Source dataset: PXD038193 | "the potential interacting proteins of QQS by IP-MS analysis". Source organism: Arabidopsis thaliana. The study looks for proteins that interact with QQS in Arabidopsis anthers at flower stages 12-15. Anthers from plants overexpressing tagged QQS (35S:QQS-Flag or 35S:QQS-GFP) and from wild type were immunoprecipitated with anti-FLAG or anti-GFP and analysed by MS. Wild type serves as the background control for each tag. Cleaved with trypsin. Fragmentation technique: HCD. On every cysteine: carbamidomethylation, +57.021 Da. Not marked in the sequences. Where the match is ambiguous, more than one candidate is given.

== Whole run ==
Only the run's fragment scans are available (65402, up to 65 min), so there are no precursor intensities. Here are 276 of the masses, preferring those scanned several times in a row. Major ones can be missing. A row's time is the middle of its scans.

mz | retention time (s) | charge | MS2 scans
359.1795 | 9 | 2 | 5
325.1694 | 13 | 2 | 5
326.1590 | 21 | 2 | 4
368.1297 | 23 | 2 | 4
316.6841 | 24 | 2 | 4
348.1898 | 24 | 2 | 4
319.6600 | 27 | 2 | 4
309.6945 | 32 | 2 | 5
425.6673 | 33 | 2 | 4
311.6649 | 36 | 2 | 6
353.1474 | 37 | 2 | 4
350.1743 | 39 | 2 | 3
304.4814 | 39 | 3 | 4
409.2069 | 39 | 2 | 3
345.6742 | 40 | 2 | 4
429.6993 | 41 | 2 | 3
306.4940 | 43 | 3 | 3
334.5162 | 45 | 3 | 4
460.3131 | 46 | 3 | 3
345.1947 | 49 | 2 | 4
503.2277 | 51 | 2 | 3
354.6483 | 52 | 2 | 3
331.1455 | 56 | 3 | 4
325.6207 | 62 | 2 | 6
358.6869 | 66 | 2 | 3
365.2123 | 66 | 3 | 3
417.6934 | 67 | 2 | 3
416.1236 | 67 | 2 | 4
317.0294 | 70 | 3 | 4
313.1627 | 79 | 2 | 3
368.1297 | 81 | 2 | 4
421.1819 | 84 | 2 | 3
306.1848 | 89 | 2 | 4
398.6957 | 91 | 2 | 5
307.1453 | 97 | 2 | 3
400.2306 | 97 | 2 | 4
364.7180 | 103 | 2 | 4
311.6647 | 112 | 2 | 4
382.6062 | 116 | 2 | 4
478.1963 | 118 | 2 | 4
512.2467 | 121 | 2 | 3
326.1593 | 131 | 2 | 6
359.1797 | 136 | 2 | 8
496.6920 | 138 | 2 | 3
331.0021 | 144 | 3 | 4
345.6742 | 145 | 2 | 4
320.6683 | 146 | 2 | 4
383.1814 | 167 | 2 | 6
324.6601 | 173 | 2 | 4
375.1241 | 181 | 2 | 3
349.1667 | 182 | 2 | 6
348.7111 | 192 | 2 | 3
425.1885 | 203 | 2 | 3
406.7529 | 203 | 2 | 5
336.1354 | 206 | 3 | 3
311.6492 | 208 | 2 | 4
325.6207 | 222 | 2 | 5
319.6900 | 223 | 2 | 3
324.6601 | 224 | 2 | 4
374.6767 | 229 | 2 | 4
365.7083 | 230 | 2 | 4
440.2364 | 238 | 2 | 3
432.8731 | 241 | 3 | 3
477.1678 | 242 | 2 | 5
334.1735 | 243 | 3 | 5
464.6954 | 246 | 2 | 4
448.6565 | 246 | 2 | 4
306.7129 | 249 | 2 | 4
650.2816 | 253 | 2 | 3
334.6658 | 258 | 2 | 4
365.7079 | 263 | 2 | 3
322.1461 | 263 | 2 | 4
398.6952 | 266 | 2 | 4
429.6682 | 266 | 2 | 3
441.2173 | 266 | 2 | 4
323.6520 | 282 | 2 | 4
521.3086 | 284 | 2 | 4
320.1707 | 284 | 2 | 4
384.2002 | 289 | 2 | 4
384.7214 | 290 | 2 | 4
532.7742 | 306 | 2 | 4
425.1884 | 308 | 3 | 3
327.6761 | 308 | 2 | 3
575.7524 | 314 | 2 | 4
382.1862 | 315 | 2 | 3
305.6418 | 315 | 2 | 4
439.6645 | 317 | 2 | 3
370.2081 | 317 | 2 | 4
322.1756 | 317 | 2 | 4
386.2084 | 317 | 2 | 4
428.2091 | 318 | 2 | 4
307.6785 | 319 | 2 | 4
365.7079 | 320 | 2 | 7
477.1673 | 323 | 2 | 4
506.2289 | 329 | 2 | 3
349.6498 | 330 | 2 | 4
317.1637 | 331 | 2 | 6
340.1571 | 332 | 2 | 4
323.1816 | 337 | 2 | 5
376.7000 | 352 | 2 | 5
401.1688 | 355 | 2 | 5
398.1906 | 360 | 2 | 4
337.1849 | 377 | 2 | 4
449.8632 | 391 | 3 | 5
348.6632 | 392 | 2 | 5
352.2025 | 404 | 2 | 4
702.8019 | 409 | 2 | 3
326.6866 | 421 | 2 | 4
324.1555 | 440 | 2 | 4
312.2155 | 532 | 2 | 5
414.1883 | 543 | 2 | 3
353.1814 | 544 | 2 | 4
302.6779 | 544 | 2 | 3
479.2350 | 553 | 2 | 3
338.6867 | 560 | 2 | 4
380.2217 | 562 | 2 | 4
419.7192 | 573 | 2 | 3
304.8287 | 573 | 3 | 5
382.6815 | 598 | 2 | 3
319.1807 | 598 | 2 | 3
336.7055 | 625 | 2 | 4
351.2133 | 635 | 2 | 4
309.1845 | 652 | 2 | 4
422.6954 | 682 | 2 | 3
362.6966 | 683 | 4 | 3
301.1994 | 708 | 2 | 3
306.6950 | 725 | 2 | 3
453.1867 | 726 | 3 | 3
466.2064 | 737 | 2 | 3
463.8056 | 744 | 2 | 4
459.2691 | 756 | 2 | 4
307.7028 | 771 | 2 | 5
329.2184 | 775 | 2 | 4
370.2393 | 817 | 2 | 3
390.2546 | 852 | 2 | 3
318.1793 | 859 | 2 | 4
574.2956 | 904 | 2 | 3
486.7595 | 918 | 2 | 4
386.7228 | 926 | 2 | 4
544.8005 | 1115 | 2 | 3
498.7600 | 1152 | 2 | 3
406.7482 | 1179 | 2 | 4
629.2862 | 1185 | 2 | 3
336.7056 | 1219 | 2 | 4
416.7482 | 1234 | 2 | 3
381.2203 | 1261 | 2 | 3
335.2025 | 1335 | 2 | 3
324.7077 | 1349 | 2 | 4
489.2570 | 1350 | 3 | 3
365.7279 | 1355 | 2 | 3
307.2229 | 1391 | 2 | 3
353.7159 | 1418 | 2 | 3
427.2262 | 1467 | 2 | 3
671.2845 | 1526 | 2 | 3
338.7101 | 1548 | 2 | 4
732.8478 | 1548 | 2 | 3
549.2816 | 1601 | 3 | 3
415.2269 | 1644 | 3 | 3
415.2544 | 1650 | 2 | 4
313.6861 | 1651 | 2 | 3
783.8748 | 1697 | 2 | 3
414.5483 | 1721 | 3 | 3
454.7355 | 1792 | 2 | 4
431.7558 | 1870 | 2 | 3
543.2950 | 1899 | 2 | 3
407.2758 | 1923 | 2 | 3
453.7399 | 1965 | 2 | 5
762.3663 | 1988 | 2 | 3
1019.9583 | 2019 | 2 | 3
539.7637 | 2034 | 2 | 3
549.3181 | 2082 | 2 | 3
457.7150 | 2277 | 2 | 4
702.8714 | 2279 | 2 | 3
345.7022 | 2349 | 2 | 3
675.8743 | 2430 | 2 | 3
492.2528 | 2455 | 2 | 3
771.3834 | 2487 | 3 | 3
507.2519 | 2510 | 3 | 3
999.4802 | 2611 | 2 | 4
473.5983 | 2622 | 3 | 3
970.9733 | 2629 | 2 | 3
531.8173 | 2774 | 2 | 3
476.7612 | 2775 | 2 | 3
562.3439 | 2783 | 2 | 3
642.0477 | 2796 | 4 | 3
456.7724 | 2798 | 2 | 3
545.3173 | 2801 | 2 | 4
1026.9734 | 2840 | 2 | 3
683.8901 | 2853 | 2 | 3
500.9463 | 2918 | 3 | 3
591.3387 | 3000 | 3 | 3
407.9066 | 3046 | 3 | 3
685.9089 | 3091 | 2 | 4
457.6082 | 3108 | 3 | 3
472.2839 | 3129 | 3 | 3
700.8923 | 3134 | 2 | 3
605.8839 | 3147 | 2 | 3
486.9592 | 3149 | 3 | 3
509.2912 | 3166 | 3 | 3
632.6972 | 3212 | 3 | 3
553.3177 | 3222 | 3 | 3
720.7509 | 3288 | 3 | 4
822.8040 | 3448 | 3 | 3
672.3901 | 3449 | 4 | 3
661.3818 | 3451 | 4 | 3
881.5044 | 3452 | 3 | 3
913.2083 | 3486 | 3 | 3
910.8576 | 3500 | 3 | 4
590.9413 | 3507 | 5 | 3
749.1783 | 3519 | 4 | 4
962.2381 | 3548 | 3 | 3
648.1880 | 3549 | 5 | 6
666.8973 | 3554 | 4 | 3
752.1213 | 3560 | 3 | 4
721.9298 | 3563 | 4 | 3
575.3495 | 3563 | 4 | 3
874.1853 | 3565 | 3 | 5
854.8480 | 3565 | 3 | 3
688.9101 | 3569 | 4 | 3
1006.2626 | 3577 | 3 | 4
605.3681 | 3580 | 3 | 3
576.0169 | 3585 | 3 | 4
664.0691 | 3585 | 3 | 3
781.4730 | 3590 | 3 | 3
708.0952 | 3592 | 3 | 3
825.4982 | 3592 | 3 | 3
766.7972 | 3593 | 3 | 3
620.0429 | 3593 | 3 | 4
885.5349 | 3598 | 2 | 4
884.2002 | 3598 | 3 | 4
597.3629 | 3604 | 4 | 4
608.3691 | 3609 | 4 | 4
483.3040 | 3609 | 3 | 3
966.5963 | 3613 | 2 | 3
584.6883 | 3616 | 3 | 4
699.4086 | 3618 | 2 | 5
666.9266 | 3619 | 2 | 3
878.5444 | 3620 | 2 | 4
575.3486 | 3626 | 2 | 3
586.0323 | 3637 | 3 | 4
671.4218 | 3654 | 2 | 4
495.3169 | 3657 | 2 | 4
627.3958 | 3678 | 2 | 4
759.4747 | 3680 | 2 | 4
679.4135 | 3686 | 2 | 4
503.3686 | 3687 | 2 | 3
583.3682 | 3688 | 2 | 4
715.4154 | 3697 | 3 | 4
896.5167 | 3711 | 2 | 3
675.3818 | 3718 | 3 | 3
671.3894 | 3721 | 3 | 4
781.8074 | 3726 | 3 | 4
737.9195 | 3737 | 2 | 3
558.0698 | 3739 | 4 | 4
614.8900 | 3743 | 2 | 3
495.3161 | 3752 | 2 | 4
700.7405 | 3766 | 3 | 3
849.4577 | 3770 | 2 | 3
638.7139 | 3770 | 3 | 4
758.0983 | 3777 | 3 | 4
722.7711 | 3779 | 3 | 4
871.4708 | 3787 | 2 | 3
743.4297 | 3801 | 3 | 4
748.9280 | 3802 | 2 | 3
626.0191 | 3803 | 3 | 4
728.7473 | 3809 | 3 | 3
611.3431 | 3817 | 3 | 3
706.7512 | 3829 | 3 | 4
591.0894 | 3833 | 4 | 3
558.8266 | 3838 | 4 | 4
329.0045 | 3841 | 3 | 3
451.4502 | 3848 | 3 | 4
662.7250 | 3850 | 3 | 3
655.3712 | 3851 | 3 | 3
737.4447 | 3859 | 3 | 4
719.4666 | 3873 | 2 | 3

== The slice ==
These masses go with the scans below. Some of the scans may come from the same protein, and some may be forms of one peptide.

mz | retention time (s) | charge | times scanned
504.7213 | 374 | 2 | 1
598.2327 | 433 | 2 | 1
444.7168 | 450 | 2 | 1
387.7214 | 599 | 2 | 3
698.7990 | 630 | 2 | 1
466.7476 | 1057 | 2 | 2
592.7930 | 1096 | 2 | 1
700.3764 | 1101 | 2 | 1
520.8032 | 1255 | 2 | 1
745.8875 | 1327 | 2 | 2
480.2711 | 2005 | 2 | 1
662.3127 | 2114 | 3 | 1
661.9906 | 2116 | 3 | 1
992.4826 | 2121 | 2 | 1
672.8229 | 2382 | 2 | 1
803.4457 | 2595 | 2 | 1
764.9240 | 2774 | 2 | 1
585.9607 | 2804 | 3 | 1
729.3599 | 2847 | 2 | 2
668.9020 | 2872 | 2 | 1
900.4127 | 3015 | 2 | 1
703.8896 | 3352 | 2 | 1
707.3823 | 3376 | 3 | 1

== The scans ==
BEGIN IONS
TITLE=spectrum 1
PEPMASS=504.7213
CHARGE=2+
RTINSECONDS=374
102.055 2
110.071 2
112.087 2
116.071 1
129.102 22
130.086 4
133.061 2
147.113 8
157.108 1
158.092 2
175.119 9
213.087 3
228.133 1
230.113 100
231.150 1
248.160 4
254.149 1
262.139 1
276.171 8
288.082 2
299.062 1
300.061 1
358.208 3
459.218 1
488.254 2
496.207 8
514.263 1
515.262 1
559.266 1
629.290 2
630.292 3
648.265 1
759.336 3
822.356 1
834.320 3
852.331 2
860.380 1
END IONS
Hits: {"RLCECDR": "90%"}
From: Glyoxylate/hydroxypyruvate reductase A HPR2 (HPR2, Q9CA90)
Peak assignments:
ion	m/z
y1+	175.119
y6+	852.331
b4+	559.266
b6+	834.320
y1-H2O+	157.108
y1-NH3+	158.092
parent-NH3++	496.207
imm E	102.055
imm R-NH3	112.087

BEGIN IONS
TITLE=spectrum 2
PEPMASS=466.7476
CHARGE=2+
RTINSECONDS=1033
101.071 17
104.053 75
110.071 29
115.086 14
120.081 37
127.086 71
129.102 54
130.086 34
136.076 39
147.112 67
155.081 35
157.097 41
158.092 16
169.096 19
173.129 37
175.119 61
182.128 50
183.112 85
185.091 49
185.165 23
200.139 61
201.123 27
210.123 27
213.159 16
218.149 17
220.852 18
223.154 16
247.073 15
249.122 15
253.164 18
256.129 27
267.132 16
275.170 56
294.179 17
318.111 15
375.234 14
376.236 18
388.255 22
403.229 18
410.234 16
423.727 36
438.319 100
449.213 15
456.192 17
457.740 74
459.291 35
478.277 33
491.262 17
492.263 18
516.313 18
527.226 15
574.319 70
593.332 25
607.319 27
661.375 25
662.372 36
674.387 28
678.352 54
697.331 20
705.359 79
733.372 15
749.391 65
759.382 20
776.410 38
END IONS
Hits: {"QVMDALGAK": "99%"}
From: Glyoxylate/hydroxypyruvate reductase A HPR2 (HPR2, Q9CA90)
Peak assignments:
ion	m/z
y1+	147.112
y2+	218.149
y3+	275.170
y4+	388.255
y5+	459.291
y6+	574.319
y7+	705.359
y1-H2O+	129.102
y1-NH3+	130.086
y2-NH3+	201.123
b2-H2O+	210.123
b4-H2O+	456.192
b5-H2O+	527.226
b7-H2O+	697.331
a1+	101.071
a2+	200.139
parent-H2O++	457.740
internal MDA	318.111
imm M	104.053
Probable co-eluting peptide: SPAAEGVFR [z=2] - y1+ 175.119, b2+ 185.091, b3+ 256.129, y4+ 478.277, y5+ 607.319, y6+ 678.352, y7+ 749.391

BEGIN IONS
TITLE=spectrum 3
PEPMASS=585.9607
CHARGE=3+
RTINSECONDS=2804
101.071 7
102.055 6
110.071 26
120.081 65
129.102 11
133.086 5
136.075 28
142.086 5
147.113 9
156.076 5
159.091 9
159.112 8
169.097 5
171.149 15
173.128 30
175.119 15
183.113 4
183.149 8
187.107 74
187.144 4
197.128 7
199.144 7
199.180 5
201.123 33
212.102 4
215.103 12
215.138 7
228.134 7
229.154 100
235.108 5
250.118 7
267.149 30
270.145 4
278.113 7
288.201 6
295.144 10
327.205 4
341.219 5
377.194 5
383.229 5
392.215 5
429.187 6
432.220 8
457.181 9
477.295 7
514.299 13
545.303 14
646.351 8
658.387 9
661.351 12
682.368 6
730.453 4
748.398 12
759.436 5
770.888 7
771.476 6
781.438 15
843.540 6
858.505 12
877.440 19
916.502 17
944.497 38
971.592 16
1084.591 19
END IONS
Hits: {"DVDGFHPLNVGNLAMR as its M+1 isotope": "55%", "none of these": "45%"}
From: Bifunctional protein FolD 1, mitochondrial (FOLD1, A2RVV7), if the peptide is right
Peak assignments:
ion	m/z
y1+	175.119
y3+	377.194
y6+	661.351
y10+	1084.591
y14++	770.888
b2+	215.103
a2+	187.107
internal LNV	327.205
internal DGFH	457.181
imm H	110.071
imm F	120.081

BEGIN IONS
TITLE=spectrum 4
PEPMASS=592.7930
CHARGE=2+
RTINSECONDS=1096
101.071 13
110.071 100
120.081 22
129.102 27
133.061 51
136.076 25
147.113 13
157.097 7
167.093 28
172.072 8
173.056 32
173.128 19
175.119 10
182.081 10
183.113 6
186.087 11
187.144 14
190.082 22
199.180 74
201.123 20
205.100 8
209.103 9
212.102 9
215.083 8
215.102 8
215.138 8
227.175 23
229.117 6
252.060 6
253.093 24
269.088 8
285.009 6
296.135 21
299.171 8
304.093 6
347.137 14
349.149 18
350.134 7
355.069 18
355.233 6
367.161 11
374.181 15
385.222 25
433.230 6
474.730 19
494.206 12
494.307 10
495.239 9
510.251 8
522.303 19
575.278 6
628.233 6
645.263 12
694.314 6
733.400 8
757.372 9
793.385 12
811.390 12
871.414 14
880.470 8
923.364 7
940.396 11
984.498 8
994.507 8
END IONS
Hits: {"HDATVSTVHAF": "50%", "none of these": "50%"}
From: Bifunctional protein FolD 1, mitochondrial (FOLD1, A2RVV7), if the peptide is right
Peak assignments:
ion	m/z
y3+	374.181
b2+	253.093
b8+	811.390
b9++	474.730
b10++	510.251
b7-H2O+	694.314
b8-H2O+	793.385
a3+	296.135
imm H	110.071
imm F	120.081

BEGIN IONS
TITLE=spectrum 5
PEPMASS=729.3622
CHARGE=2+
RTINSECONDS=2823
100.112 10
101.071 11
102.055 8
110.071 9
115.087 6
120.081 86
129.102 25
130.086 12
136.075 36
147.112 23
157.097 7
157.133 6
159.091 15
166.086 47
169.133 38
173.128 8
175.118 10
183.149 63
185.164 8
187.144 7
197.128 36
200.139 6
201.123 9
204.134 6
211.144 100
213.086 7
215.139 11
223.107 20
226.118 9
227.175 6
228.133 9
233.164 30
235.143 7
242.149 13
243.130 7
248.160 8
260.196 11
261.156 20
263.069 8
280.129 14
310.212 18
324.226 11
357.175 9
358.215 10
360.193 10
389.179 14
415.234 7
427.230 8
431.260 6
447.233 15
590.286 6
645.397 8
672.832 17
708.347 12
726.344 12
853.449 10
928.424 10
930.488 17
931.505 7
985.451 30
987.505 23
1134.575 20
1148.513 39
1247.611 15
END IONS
Hits: {"LPVYGGYGGFWGGK": "99%"}
From: Pollen coat oleosin-glycine rich protein (A0MFE6)
Peak assignments:
ion	m/z
y1+	147.112
y2+	204.134
y3+	261.156
y4+	447.233
y7+	708.347
y9+	928.424
y10+	985.451
y11+	1148.513
b2+	211.144
b3+	310.212
y1-H2O+	129.102
y1-NH3+	130.086
a2+	183.149
internal PV-CO	169.133
internal PV	197.128
internal PVY	360.193
imm F	120.081
imm Y	136.075
imm W	159.091

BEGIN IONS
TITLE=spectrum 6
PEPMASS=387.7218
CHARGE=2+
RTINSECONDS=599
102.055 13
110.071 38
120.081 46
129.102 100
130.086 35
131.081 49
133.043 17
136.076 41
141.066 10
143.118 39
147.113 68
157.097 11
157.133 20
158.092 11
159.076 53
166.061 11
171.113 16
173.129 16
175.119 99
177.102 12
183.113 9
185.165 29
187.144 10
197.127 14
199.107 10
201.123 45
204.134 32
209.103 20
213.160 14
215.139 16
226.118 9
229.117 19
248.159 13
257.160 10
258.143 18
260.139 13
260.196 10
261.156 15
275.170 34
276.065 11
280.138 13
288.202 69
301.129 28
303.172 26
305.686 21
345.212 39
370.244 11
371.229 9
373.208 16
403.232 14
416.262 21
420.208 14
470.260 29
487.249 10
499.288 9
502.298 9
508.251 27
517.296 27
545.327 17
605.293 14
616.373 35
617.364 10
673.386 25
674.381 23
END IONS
Hits: {"TGVEIAGK": "99%"}
From: Bifunctional protein FolD 1, mitochondrial (FOLD1, A2RVV7)
Peak assignments:
ion	m/z
y1+	147.113
y2+	204.134
y3+	275.170
y5+	517.296
y7+	673.386
b2+	159.076
b3+	258.143
y1-H2O+	129.102
y1-NH3+	130.086
y3-H2O+	257.160
y4-H2O+	370.244
y4-NH3+	371.229
y5-H2O+	499.288
b2-H2O+	141.066
a2+	131.081
imm E	102.055

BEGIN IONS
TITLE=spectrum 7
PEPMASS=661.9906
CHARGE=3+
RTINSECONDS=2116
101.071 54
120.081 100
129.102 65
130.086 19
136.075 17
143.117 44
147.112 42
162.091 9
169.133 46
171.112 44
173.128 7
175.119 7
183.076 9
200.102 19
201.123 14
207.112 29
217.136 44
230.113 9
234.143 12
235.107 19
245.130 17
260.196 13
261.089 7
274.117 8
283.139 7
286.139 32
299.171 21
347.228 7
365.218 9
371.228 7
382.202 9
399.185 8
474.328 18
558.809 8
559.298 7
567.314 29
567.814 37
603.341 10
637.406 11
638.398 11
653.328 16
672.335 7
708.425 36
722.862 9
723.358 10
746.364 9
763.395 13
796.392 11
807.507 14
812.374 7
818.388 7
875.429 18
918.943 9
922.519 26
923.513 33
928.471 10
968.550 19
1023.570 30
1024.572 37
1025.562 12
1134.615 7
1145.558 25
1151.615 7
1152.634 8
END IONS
Hits: {"FSGTFGNKPGGGNPFGDISK": "90%"}
From: Pollen coat oleosin-glycine rich protein (A0MFE6)
Peak assignments:
ion	m/z
y1+	147.112
y2+	234.143
y3+	347.228
y7+	763.395
y7++	382.202
y12+	1145.558
y15++	722.862
y16++	796.392
y18++	875.429
y19++	918.943
b2+	235.107
y1-H2O+	129.102
y1-NH3+	130.086
y7-NH3+	746.364
b3-H2O+	274.117
a2+	207.112
internal GDI	286.139
imm F	120.081
y15++ iso1	723.358
Probable co-eluting peptide: VAQTDVAYTLIK [z=2] - b2+ 171.112, y2+ 260.196, b3+ 299.171, y4+ 474.328, y6+ 708.425, y8+ 922.519, y9+ 1023.570

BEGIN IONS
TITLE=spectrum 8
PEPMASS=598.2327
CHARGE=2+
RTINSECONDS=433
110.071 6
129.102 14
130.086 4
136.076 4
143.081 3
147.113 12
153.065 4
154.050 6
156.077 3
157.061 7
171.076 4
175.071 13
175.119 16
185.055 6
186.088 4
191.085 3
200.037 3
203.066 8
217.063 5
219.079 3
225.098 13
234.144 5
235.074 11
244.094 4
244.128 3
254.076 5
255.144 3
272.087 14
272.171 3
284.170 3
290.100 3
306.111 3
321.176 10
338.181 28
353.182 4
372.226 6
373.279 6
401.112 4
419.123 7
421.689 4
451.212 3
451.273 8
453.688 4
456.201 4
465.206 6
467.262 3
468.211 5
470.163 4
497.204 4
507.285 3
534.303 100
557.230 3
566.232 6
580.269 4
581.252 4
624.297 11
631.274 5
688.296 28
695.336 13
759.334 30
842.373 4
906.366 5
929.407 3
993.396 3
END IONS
Hits: {"DSSMSGYM[Oxidation]SSK": "90%", "DSSM[Oxidation]SGYMSSK": "5%"}
From: Heat shock protein 90-1 (HSP90-1, P27323)
Peak assignments, assuming the first:
ion	m/z
y1+	147.113
y2+	234.144
y3+	321.176
y4+	468.211
y5+	631.274
y6+	688.296
y8+	906.366
y8++	453.688
y9+	993.396
y9++	497.204
b2+	203.066
b3+	290.100
y1-H2O+	129.102
y1-NH3+	130.086
y6-CH4SO+	624.297
y8-CH4SO+	842.373
y8-CH4SO++	421.689
y9-CH4SO+	929.407
y9-CH4SO++	465.206
b2-H2O+	185.055
b3-H2O+	272.087
a2+	175.071
parent-CH4SO++	566.232
internal SSM	306.111
imm Y	136.076

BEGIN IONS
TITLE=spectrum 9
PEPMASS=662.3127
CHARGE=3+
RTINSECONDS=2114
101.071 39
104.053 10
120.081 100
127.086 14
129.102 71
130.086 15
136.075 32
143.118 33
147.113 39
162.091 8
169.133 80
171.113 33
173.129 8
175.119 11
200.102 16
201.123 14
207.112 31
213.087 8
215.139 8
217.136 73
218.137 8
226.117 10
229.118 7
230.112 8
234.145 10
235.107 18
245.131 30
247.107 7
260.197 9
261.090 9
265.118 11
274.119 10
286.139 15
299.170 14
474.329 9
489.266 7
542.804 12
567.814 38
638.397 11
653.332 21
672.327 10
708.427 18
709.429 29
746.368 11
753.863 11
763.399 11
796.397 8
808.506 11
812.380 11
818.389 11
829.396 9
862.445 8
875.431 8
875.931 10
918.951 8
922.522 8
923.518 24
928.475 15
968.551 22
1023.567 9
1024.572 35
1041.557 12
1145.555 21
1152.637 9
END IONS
Hits: {"FSGTFGNKPGGGNPFGDISK as its M+1 isotope": "60%", "none of these": "40%"}
From: Pollen coat oleosin-glycine rich protein (A0MFE6), if the peptide is right
Peak assignments:
ion	m/z
y1+	147.113
y2+	234.145
y7+	763.399
y12+	1145.555
y16++	796.397
y18++	875.431
y19++	918.951
b2+	235.107
y1-H2O+	129.102
y1-NH3+	130.086
y7-NH3+	746.368
b3-H2O+	274.119
a2+	207.112
internal GDI	286.139
imm F	120.081
y18++ iso1	875.931

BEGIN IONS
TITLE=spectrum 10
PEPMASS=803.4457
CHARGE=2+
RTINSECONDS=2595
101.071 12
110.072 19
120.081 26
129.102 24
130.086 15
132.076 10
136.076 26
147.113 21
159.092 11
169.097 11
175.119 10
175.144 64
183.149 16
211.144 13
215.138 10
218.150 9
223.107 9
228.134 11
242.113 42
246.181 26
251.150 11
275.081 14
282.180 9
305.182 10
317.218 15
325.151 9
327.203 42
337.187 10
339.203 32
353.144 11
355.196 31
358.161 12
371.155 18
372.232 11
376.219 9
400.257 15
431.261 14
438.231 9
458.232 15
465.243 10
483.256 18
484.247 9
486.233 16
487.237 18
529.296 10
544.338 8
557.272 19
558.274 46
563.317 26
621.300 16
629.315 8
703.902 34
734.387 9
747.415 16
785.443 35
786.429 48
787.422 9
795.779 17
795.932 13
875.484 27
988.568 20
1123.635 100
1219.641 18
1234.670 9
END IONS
Hits: no confident match

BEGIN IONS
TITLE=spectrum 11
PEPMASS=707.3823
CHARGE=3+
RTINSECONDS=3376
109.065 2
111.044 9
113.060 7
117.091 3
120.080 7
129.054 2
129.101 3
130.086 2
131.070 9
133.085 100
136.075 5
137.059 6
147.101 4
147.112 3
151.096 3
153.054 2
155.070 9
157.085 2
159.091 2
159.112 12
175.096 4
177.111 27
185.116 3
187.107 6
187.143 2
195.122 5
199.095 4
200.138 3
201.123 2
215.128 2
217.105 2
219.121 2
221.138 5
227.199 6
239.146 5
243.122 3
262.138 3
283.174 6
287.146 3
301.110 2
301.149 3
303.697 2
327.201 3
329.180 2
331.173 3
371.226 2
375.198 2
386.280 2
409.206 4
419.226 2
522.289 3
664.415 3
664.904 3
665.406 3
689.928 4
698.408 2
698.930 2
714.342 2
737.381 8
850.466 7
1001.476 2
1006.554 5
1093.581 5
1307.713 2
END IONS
Hits: {"SVNIDNAVTLSGVISQIFDK": "99%"}
From: Eukaryotic translation initiation factor 4G (EIF4G, Q76E23)
Peak assignments:
ion	m/z
y1+	147.112
y2+	262.138
y3+	409.206
y4+	522.289
y6+	737.381
y7+	850.466
y9+	1006.554
y10+	1093.581
y12+	1307.713
b2+	187.107
b3+	301.149
b7+	714.342
y1-H2O+	129.101
y1-NH3+	130.086
a2+	159.112
imm F	120.080

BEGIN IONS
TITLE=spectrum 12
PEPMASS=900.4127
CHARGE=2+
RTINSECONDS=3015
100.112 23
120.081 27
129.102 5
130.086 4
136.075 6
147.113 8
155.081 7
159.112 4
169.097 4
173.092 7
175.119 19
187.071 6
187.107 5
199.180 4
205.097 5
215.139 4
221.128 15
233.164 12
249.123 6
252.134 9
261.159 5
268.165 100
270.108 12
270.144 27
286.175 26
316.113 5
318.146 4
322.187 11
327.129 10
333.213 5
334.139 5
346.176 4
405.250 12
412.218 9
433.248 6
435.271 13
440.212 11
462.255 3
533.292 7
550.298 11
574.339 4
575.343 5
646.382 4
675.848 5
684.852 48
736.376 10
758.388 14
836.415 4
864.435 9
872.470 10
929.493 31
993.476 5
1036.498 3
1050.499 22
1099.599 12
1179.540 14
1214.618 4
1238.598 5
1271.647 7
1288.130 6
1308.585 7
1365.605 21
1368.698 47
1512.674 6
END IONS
Hits: {"VSTFGEEGEQWDLFR": "99%"}
From: Gamma-glutamyl peptidase 3 (GGP3, Q9M0A5)
Peak assignments:
ion	m/z
y1+	175.119
y2+	322.187
y3+	435.271
y4+	550.298
y5+	736.376
y6+	864.435
y7+	993.476
y8+	1050.499
y9+	1179.540
y10+	1308.585
y11+	1365.605
y12+	1512.674
b2+	187.107
b2-H2O+	169.097
b3-H2O+	270.144
a2+	159.112
internal GEE	316.113
internal FGE	334.139
imm F	120.081

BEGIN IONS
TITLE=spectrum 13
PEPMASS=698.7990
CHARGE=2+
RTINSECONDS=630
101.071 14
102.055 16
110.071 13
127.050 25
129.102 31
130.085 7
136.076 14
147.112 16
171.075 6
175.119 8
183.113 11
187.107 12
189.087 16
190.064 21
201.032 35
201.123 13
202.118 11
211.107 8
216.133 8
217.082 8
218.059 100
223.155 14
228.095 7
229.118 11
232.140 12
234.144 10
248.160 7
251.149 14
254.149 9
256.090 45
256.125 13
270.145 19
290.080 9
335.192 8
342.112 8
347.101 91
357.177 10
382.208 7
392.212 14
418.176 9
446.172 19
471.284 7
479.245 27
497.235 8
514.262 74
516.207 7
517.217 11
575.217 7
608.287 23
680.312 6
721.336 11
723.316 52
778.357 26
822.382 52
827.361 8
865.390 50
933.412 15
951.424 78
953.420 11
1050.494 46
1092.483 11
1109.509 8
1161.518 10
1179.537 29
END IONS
Hits: {"GCEVEVDESGSTK": "99%"}
From: Histone deacetylase 19 (HDA19, O22446)
Peak assignments:
ion	m/z
y1+	147.112
y2+	248.160
y3+	335.192
y4+	392.212
y5+	479.245
y6+	608.287
y7+	723.316
y8+	822.382
y9+	951.424
y10+	1050.494
y11+	1179.537
b2+	218.059
b3+	347.101
b4+	446.172
b5+	575.217
y1-H2O+	129.102
y1-NH3+	130.085
y9-H2O+	933.412
y11-H2O+	1161.518
a2+	190.064
a4+	418.176
internal ST-H2O	171.075
internal ST	189.087
internal EV-CO	201.123
internal EV-H2O	211.107
internal ES	217.082
internal EV	229.118
internal CE	290.080
imm E	102.055

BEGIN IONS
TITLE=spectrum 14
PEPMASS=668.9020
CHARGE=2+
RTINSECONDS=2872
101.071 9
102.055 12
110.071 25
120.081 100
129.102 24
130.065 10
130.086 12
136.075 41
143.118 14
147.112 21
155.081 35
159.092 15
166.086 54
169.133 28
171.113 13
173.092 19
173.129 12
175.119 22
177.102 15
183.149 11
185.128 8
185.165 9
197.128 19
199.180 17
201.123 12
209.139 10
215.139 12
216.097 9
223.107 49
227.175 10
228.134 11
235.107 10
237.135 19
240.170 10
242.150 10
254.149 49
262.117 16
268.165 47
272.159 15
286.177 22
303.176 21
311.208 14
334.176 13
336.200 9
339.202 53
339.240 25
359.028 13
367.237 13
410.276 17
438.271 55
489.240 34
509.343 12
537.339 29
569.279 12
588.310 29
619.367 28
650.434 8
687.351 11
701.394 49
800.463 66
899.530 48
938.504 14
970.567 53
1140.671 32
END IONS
Hits: {"VPGLAVVLVGEQR": "99%"}
From: Bifunctional protein FolD 1, mitochondrial (FOLD1, A2RVV7)
Peak assignments:
ion	m/z
y1+	175.119
y2+	303.176
y4+	489.240
y5+	588.310
y6+	701.394
y7+	800.463
y8+	899.530
y9+	970.567
y11+	1140.671
y12++	619.367
b2+	197.128
b3+	254.149
b4+	367.237
b5+	438.271
b6+	537.339
a2+	169.133
a4+	339.240
a5+	410.276
a6+	509.343
internal GLA	242.150
internal PGL	268.165
internal PGLA	339.202
imm Q	101.071
imm E	102.055

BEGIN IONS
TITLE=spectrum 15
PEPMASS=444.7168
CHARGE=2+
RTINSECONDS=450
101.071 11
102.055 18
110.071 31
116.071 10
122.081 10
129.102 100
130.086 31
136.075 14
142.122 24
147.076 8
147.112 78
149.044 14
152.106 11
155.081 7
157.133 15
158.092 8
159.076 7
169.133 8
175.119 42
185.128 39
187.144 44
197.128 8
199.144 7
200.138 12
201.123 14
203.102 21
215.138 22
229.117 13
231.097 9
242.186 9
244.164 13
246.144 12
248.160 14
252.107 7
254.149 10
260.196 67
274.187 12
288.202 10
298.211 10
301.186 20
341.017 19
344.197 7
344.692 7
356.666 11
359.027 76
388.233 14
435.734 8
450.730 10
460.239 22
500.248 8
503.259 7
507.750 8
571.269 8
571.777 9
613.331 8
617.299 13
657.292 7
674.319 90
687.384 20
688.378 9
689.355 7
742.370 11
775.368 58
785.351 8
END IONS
Hits: {"EAVEPDTK": "50%", "none of these": "50%"}
From: Histone deacetylase 19 (HDA19, O22446), if the peptide is right
Peak assignments:
ion	m/z
y1+	147.112
y2+	248.160
y4+	460.239
y1-H2O+	129.102
y1-NH3+	130.086
y5-H2O+	571.269
y7-NH3+	742.370
a1+	102.055

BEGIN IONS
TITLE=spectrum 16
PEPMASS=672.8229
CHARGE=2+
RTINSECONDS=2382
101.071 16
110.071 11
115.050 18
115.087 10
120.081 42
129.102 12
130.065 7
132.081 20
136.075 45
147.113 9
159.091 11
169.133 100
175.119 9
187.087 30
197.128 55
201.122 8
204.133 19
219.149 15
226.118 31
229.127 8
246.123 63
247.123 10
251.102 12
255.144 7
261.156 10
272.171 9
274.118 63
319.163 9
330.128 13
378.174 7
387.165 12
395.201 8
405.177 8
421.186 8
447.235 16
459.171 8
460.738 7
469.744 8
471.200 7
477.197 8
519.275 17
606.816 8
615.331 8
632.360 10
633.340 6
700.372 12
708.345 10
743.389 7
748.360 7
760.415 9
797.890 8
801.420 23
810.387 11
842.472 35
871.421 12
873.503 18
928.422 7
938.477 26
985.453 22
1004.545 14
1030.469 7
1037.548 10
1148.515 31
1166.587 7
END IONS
Compared with scan 5, the neutral mass is about 113.08 Da lighter. Shared peaks include scan 5's y1+, y2+, y3+, y4+, y7+, y9+, y10+ and y11+. Shifted by that mass: that scan's b3+ to 197.128 (b2+ here).
Hits: {"PVYGGYGGFWGGK": "99%"}
From: Pollen coat oleosin-glycine rich protein (A0MFE6)
Peak assignments:
ion	m/z
y1+	147.113
y2+	204.133
y3+	261.156
y4+	447.235
y7+	708.345
y9+	928.422
y10+	985.453
y11+	1148.515
b2+	197.128
y1-H2O+	129.102
a2+	169.133
imm F	120.081
imm Y	136.075
imm W	159.091

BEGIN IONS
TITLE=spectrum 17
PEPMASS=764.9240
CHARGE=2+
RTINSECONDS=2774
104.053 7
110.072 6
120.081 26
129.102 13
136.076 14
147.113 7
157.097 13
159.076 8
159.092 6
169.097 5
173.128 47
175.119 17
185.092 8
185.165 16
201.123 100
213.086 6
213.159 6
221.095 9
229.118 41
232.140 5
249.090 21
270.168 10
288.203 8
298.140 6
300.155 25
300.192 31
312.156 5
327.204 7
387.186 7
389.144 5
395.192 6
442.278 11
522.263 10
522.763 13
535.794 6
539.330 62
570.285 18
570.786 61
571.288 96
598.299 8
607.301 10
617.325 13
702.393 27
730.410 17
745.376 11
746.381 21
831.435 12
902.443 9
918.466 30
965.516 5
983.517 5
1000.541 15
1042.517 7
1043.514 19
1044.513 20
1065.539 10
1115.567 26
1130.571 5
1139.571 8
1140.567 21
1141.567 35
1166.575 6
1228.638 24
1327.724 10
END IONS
Hits: {"TVVIDGNVIAEEIR as its M+1 isotope": "99%"}
From: Bifunctional protein FolD 1, mitochondrial (FOLD1, A2RVV7)
Peak assignments:
ion	m/z
y1+	175.119
y2+	288.203
y5+	617.325
y6+	730.410
y9+	1000.541
y10+	1115.567
y12+	1327.724
b2+	201.123
b3+	300.192
y9-NH3+	983.517
a2+	173.128
internal NVI	327.204

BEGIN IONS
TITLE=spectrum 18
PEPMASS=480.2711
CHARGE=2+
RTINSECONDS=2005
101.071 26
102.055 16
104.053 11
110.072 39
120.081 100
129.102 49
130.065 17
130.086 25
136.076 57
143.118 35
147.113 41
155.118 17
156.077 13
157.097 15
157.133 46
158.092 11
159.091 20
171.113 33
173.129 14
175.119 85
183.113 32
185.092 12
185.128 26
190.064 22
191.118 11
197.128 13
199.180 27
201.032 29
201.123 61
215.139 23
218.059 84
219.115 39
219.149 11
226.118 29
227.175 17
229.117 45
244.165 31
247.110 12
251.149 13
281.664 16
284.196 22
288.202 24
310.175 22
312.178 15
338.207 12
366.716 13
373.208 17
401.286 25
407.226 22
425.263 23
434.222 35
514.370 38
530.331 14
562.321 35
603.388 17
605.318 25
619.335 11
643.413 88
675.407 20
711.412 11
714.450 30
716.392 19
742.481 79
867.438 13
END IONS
Hits: {"GCVELLIR": "99%"}
From: Bifunctional protein FolD 1, mitochondrial (FOLD1, A2RVV7)
Peak assignments:
ion	m/z
y1+	175.119
y2+	288.202
y3+	401.286
y4+	514.370
y5+	643.413
y6+	742.481
b2+	218.059
y1-NH3+	158.092
a2+	190.064
imm E	102.055

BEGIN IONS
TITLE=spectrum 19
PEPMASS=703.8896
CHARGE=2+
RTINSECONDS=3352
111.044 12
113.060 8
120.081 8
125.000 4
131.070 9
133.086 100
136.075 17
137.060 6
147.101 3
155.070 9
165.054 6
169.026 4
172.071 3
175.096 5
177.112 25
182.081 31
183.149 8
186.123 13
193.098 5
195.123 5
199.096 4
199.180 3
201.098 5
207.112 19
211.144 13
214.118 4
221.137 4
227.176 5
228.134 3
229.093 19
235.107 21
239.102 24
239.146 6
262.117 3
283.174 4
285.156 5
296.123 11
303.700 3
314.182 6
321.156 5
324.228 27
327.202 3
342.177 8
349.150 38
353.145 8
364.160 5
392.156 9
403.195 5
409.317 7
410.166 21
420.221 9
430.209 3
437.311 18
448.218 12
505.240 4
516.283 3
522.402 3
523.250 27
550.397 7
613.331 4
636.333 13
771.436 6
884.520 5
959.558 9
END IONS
Hits: {"SFNVPLLLLGGGGY": "99%"}
From: Histone deacetylase 19 (HDA19, O22446)
Peak assignments:
ion	m/z
y1+	182.081
y2+	239.102
y3+	296.123
y4+	353.145
y5+	410.166
y6+	523.250
y7+	636.333
y10+	959.558
b2+	235.107
b3+	349.150
b4+	448.218
b7+	771.436
b8+	884.520
b4-H2O+	430.209
a2+	207.112
a3+	321.156
a4+	420.221
internal GGG	172.071
internal LGG	228.134
internal GGGG	229.093
internal LGGG	285.156
internal PLL	324.228
internal PLLL	437.311
internal PLLLL	550.397
imm F	120.081
imm Y	136.075

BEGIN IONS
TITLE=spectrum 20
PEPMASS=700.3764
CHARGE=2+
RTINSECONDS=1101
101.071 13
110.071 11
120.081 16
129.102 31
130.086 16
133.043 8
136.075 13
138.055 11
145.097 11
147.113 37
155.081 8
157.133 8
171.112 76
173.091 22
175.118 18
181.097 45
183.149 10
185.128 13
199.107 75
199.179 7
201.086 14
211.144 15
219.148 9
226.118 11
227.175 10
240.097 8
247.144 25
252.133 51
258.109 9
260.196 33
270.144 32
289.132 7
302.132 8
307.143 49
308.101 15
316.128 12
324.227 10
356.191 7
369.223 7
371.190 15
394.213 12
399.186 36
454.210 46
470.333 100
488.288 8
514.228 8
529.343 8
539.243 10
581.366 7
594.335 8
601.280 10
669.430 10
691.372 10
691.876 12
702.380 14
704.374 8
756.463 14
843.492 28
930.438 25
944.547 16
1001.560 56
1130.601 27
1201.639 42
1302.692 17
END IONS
Hits: {"PTAEGTSSAQPLLK": "99%"}
From: Pollen coat oleosin-glycine rich protein (A0MFE6)
Peak assignments:
ion	m/z
y1+	147.113
y2+	260.196
y4+	470.333
y6+	669.430
y7+	756.463
y8+	843.492
y9+	944.547
y10+	1001.560
y11+	1130.601
y12+	1201.639
y13+	1302.692
b2+	199.107
b3+	270.144
b4+	399.186
y1-H2O+	129.102
y1-NH3+	130.086
y5-NH3+	581.366
b2-H2O+	181.097
b3-H2O+	252.133
b6-H2O+	539.243
a2+	171.112
a4+	371.190
parent-H2O++	691.372
internal TA-CO	145.097
internal TA-H2O	155.081
internal TA	173.091
internal PL-CO	183.149
internal LL-CO	199.179
internal AE	201.086
internal PL	211.144
internal QP	226.118
internal LL	227.175
internal AEG-H2O	240.097
internal AEG	258.109
internal TAE	302.132
internal PLL	324.227
imm Q	101.071
parent-H2O++ iso1	691.876

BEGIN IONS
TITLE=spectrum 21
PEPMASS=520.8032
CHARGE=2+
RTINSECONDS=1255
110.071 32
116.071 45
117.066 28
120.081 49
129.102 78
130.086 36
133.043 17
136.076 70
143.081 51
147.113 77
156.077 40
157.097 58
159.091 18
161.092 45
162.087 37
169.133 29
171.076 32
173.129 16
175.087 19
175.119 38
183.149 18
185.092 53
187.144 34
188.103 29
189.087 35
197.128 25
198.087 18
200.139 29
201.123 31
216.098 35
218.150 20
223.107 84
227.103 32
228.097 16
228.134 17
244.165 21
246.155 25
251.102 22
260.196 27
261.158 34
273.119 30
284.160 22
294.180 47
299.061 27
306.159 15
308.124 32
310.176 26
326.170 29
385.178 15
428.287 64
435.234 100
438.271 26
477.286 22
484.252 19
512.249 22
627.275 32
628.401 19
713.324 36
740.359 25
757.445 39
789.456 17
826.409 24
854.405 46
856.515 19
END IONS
Hits: {"SPVETVPLAK": "99%"}
From: Eukaryotic translation initiation factor 4G (EIF4G, Q76E23)
Peak assignments:
ion	m/z
y1+	147.113
y2+	218.150
y4+	428.287
y6+	628.401
y7+	757.445
y8+	856.515
y9++	477.286
b2+	185.092
b3+	284.160
y1-H2O+	129.102
y1-NH3+	130.086
y2-H2O+	200.139
y2-NH3+	201.123
a2+	157.097
internal PVE	326.170

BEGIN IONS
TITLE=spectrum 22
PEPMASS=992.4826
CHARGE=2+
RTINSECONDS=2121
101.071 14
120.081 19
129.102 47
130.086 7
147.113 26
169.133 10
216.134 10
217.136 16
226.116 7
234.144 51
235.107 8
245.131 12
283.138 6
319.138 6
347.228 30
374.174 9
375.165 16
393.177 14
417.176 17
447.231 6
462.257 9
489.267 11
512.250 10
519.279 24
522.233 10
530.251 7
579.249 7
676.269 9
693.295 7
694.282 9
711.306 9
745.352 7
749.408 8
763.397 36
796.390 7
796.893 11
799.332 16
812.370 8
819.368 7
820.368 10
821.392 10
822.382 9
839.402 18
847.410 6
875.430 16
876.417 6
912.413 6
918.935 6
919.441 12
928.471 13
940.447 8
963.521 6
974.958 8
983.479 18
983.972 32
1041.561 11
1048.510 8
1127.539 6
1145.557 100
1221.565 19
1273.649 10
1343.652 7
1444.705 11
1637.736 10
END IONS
The same neutral mass as scan 7, in a different charge state and at about the same time. Shared peaks include scan 7's y1+, y2+, y3+, y7+, y12+, y16++, y18++ and y19++.
Hits: {"FSGTFGNKPGGGNPFGDISK": "99%"}
From: Pollen coat oleosin-glycine rich protein (A0MFE6)
Peak assignments:
ion	m/z
y1+	147.113
y2+	234.144
y3+	347.228
y4+	462.257
y5+	519.279
y7+	763.397
y11+	1048.510
y12+	1145.557
y13+	1273.649
y15+	1444.705
y16++	796.390
y18++	875.430
y19++	918.935
b2+	235.107
b4+	393.177
b7+	711.306
b8+	839.402
b13+	1221.565
b17+	1637.736
b17++	819.368
y1-H2O+	129.102
y1-NH3+	130.086
y2-H2O+	216.134
y12-H2O+	1127.539
b4-H2O+	375.165
b5-H2O+	522.233
b6-H2O+	579.249
b7-H2O+	693.295
b7-NH3+	694.282
b8-H2O+	821.392
b8-NH3+	822.382
parent-H2O++	983.479
parent-NH3++	983.972
internal FGN	319.138
internal PFGD	417.176
internal FGNK	447.231
imm F	120.081
y16++ iso1	796.893
y19++ iso1	919.441

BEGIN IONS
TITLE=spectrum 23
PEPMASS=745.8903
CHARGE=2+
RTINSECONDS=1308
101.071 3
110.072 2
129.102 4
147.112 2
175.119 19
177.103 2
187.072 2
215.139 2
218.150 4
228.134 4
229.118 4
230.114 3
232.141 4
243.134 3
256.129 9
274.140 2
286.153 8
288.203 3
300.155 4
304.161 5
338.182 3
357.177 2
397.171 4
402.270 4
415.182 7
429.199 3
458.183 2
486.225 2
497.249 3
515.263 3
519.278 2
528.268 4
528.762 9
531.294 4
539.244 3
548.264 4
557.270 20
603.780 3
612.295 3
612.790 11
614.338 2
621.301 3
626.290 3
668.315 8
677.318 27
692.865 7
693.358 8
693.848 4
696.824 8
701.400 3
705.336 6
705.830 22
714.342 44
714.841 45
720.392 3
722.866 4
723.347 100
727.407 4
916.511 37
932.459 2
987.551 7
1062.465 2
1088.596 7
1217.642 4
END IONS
Hits: {"SSVETAPVTTTEIR": "99%"}
From: Eukaryotic translation initiation factor 4G (EIF4G, Q76E23)
Peak assignments:
ion	m/z
y1+	175.119
y2+	288.203
y6+	720.392
y8+	916.511
y9+	987.551
y10+	1088.596
y11+	1217.642
b3+	274.140
b3-H2O+	256.129
b5-H2O+	486.225

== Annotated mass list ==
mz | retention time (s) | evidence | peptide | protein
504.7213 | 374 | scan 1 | RLCECDR | HPR2
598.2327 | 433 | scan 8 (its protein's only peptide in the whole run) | DSSMSGYM[Oxidation]SSK (site uncertain) | HSP90-1 (rests on one peptide)
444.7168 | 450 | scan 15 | EAVEPDTK (uncertain) | HDA19, if the peptide is right
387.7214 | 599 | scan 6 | TGVEIAGK | FOLD1
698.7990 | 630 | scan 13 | GCEVEVDESGSTK | HDA19
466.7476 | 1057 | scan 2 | QVMDALGAK | HPR2
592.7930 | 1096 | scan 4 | HDATVSTVHAF (only a guess) | FOLD1, if the peptide is right
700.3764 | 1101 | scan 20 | PTAEGTSSAQPLLK | Pollen coat oleosin-glycine rich protein (A0MFE6)
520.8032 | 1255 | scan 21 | SPVETVPLAK | EIF4G
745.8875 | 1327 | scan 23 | SSVETAPVTTTEIR | EIF4G
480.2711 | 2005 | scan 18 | GCVELLIR | FOLD1
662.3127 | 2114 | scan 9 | FSGTFGNKPGGGNPFGDISK as its M+1 isotope (uncertain) | Pollen coat oleosin-glycine rich protein (A0MFE6), if the peptide is right
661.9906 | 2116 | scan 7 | FSGTFGNKPGGGNPFGDISK | Pollen coat oleosin-glycine rich protein (A0MFE6)
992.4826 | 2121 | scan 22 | FSGTFGNKPGGGNPFGDISK | Pollen coat oleosin-glycine rich protein (A0MFE6)
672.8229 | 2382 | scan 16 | PVYGGYGGFWGGK | Pollen coat oleosin-glycine rich protein (A0MFE6)
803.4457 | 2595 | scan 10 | unlabelled | -
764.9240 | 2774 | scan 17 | TVVIDGNVIAEEIR as its M+1 isotope | FOLD1
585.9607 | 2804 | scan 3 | DVDGFHPLNVGNLAMR as its M+1 isotope (uncertain) | FOLD1, if the peptide is right
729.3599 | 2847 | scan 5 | LPVYGGYGGFWGGK | Pollen coat oleosin-glycine rich protein (A0MFE6)
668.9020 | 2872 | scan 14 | VPGLAVVLVGEQR | FOLD1
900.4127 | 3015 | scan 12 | VSTFGEEGEQWDLFR | GGP3
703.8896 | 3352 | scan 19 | SFNVPLLLLGGGGY | HDA19
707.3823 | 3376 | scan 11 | SVNIDNAVTLSGVISQIFDK | EIF4G

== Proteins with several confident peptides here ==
- Scans 1 and 2: 2 peptides of Glyoxylate/hydroxypyruvate reductase A HPR2 (HPR2, Q9CA90). These scans cover residues 118-124 and 216-224 of its 313 residues.
- Scans 5, 7, 16, 20 and 22: 4 peptides of Pollen coat oleosin-glycine rich protein (A0MFE6). These scans cover residues 89-116 and 118-137 of its 229 residues. Scan 9 may belong here too.
- Scans 6, 14, 17 and 18: 4 peptides of Bifunctional protein FolD 1, mitochondrial (FOLD1, A2RVV7). These scans cover residues 63-76, 93-105 and 207-222 of its 352 residues. Scans 3 and 4 may belong here too.
- Scans 11, 21 and 23: 3 peptides of Eukaryotic translation initiation factor 4G (EIF4G, Q76E23). These scans cover residues 579-588, 599-612 and 1120-1139 of its 1727 residues.
- Scans 13 and 19: 2 peptides of Histone deacetylase 19 (HDA19, O22446). These scans cover residues 298-311 and 455-467 of its 501 residues. Scan 15 may belong here too.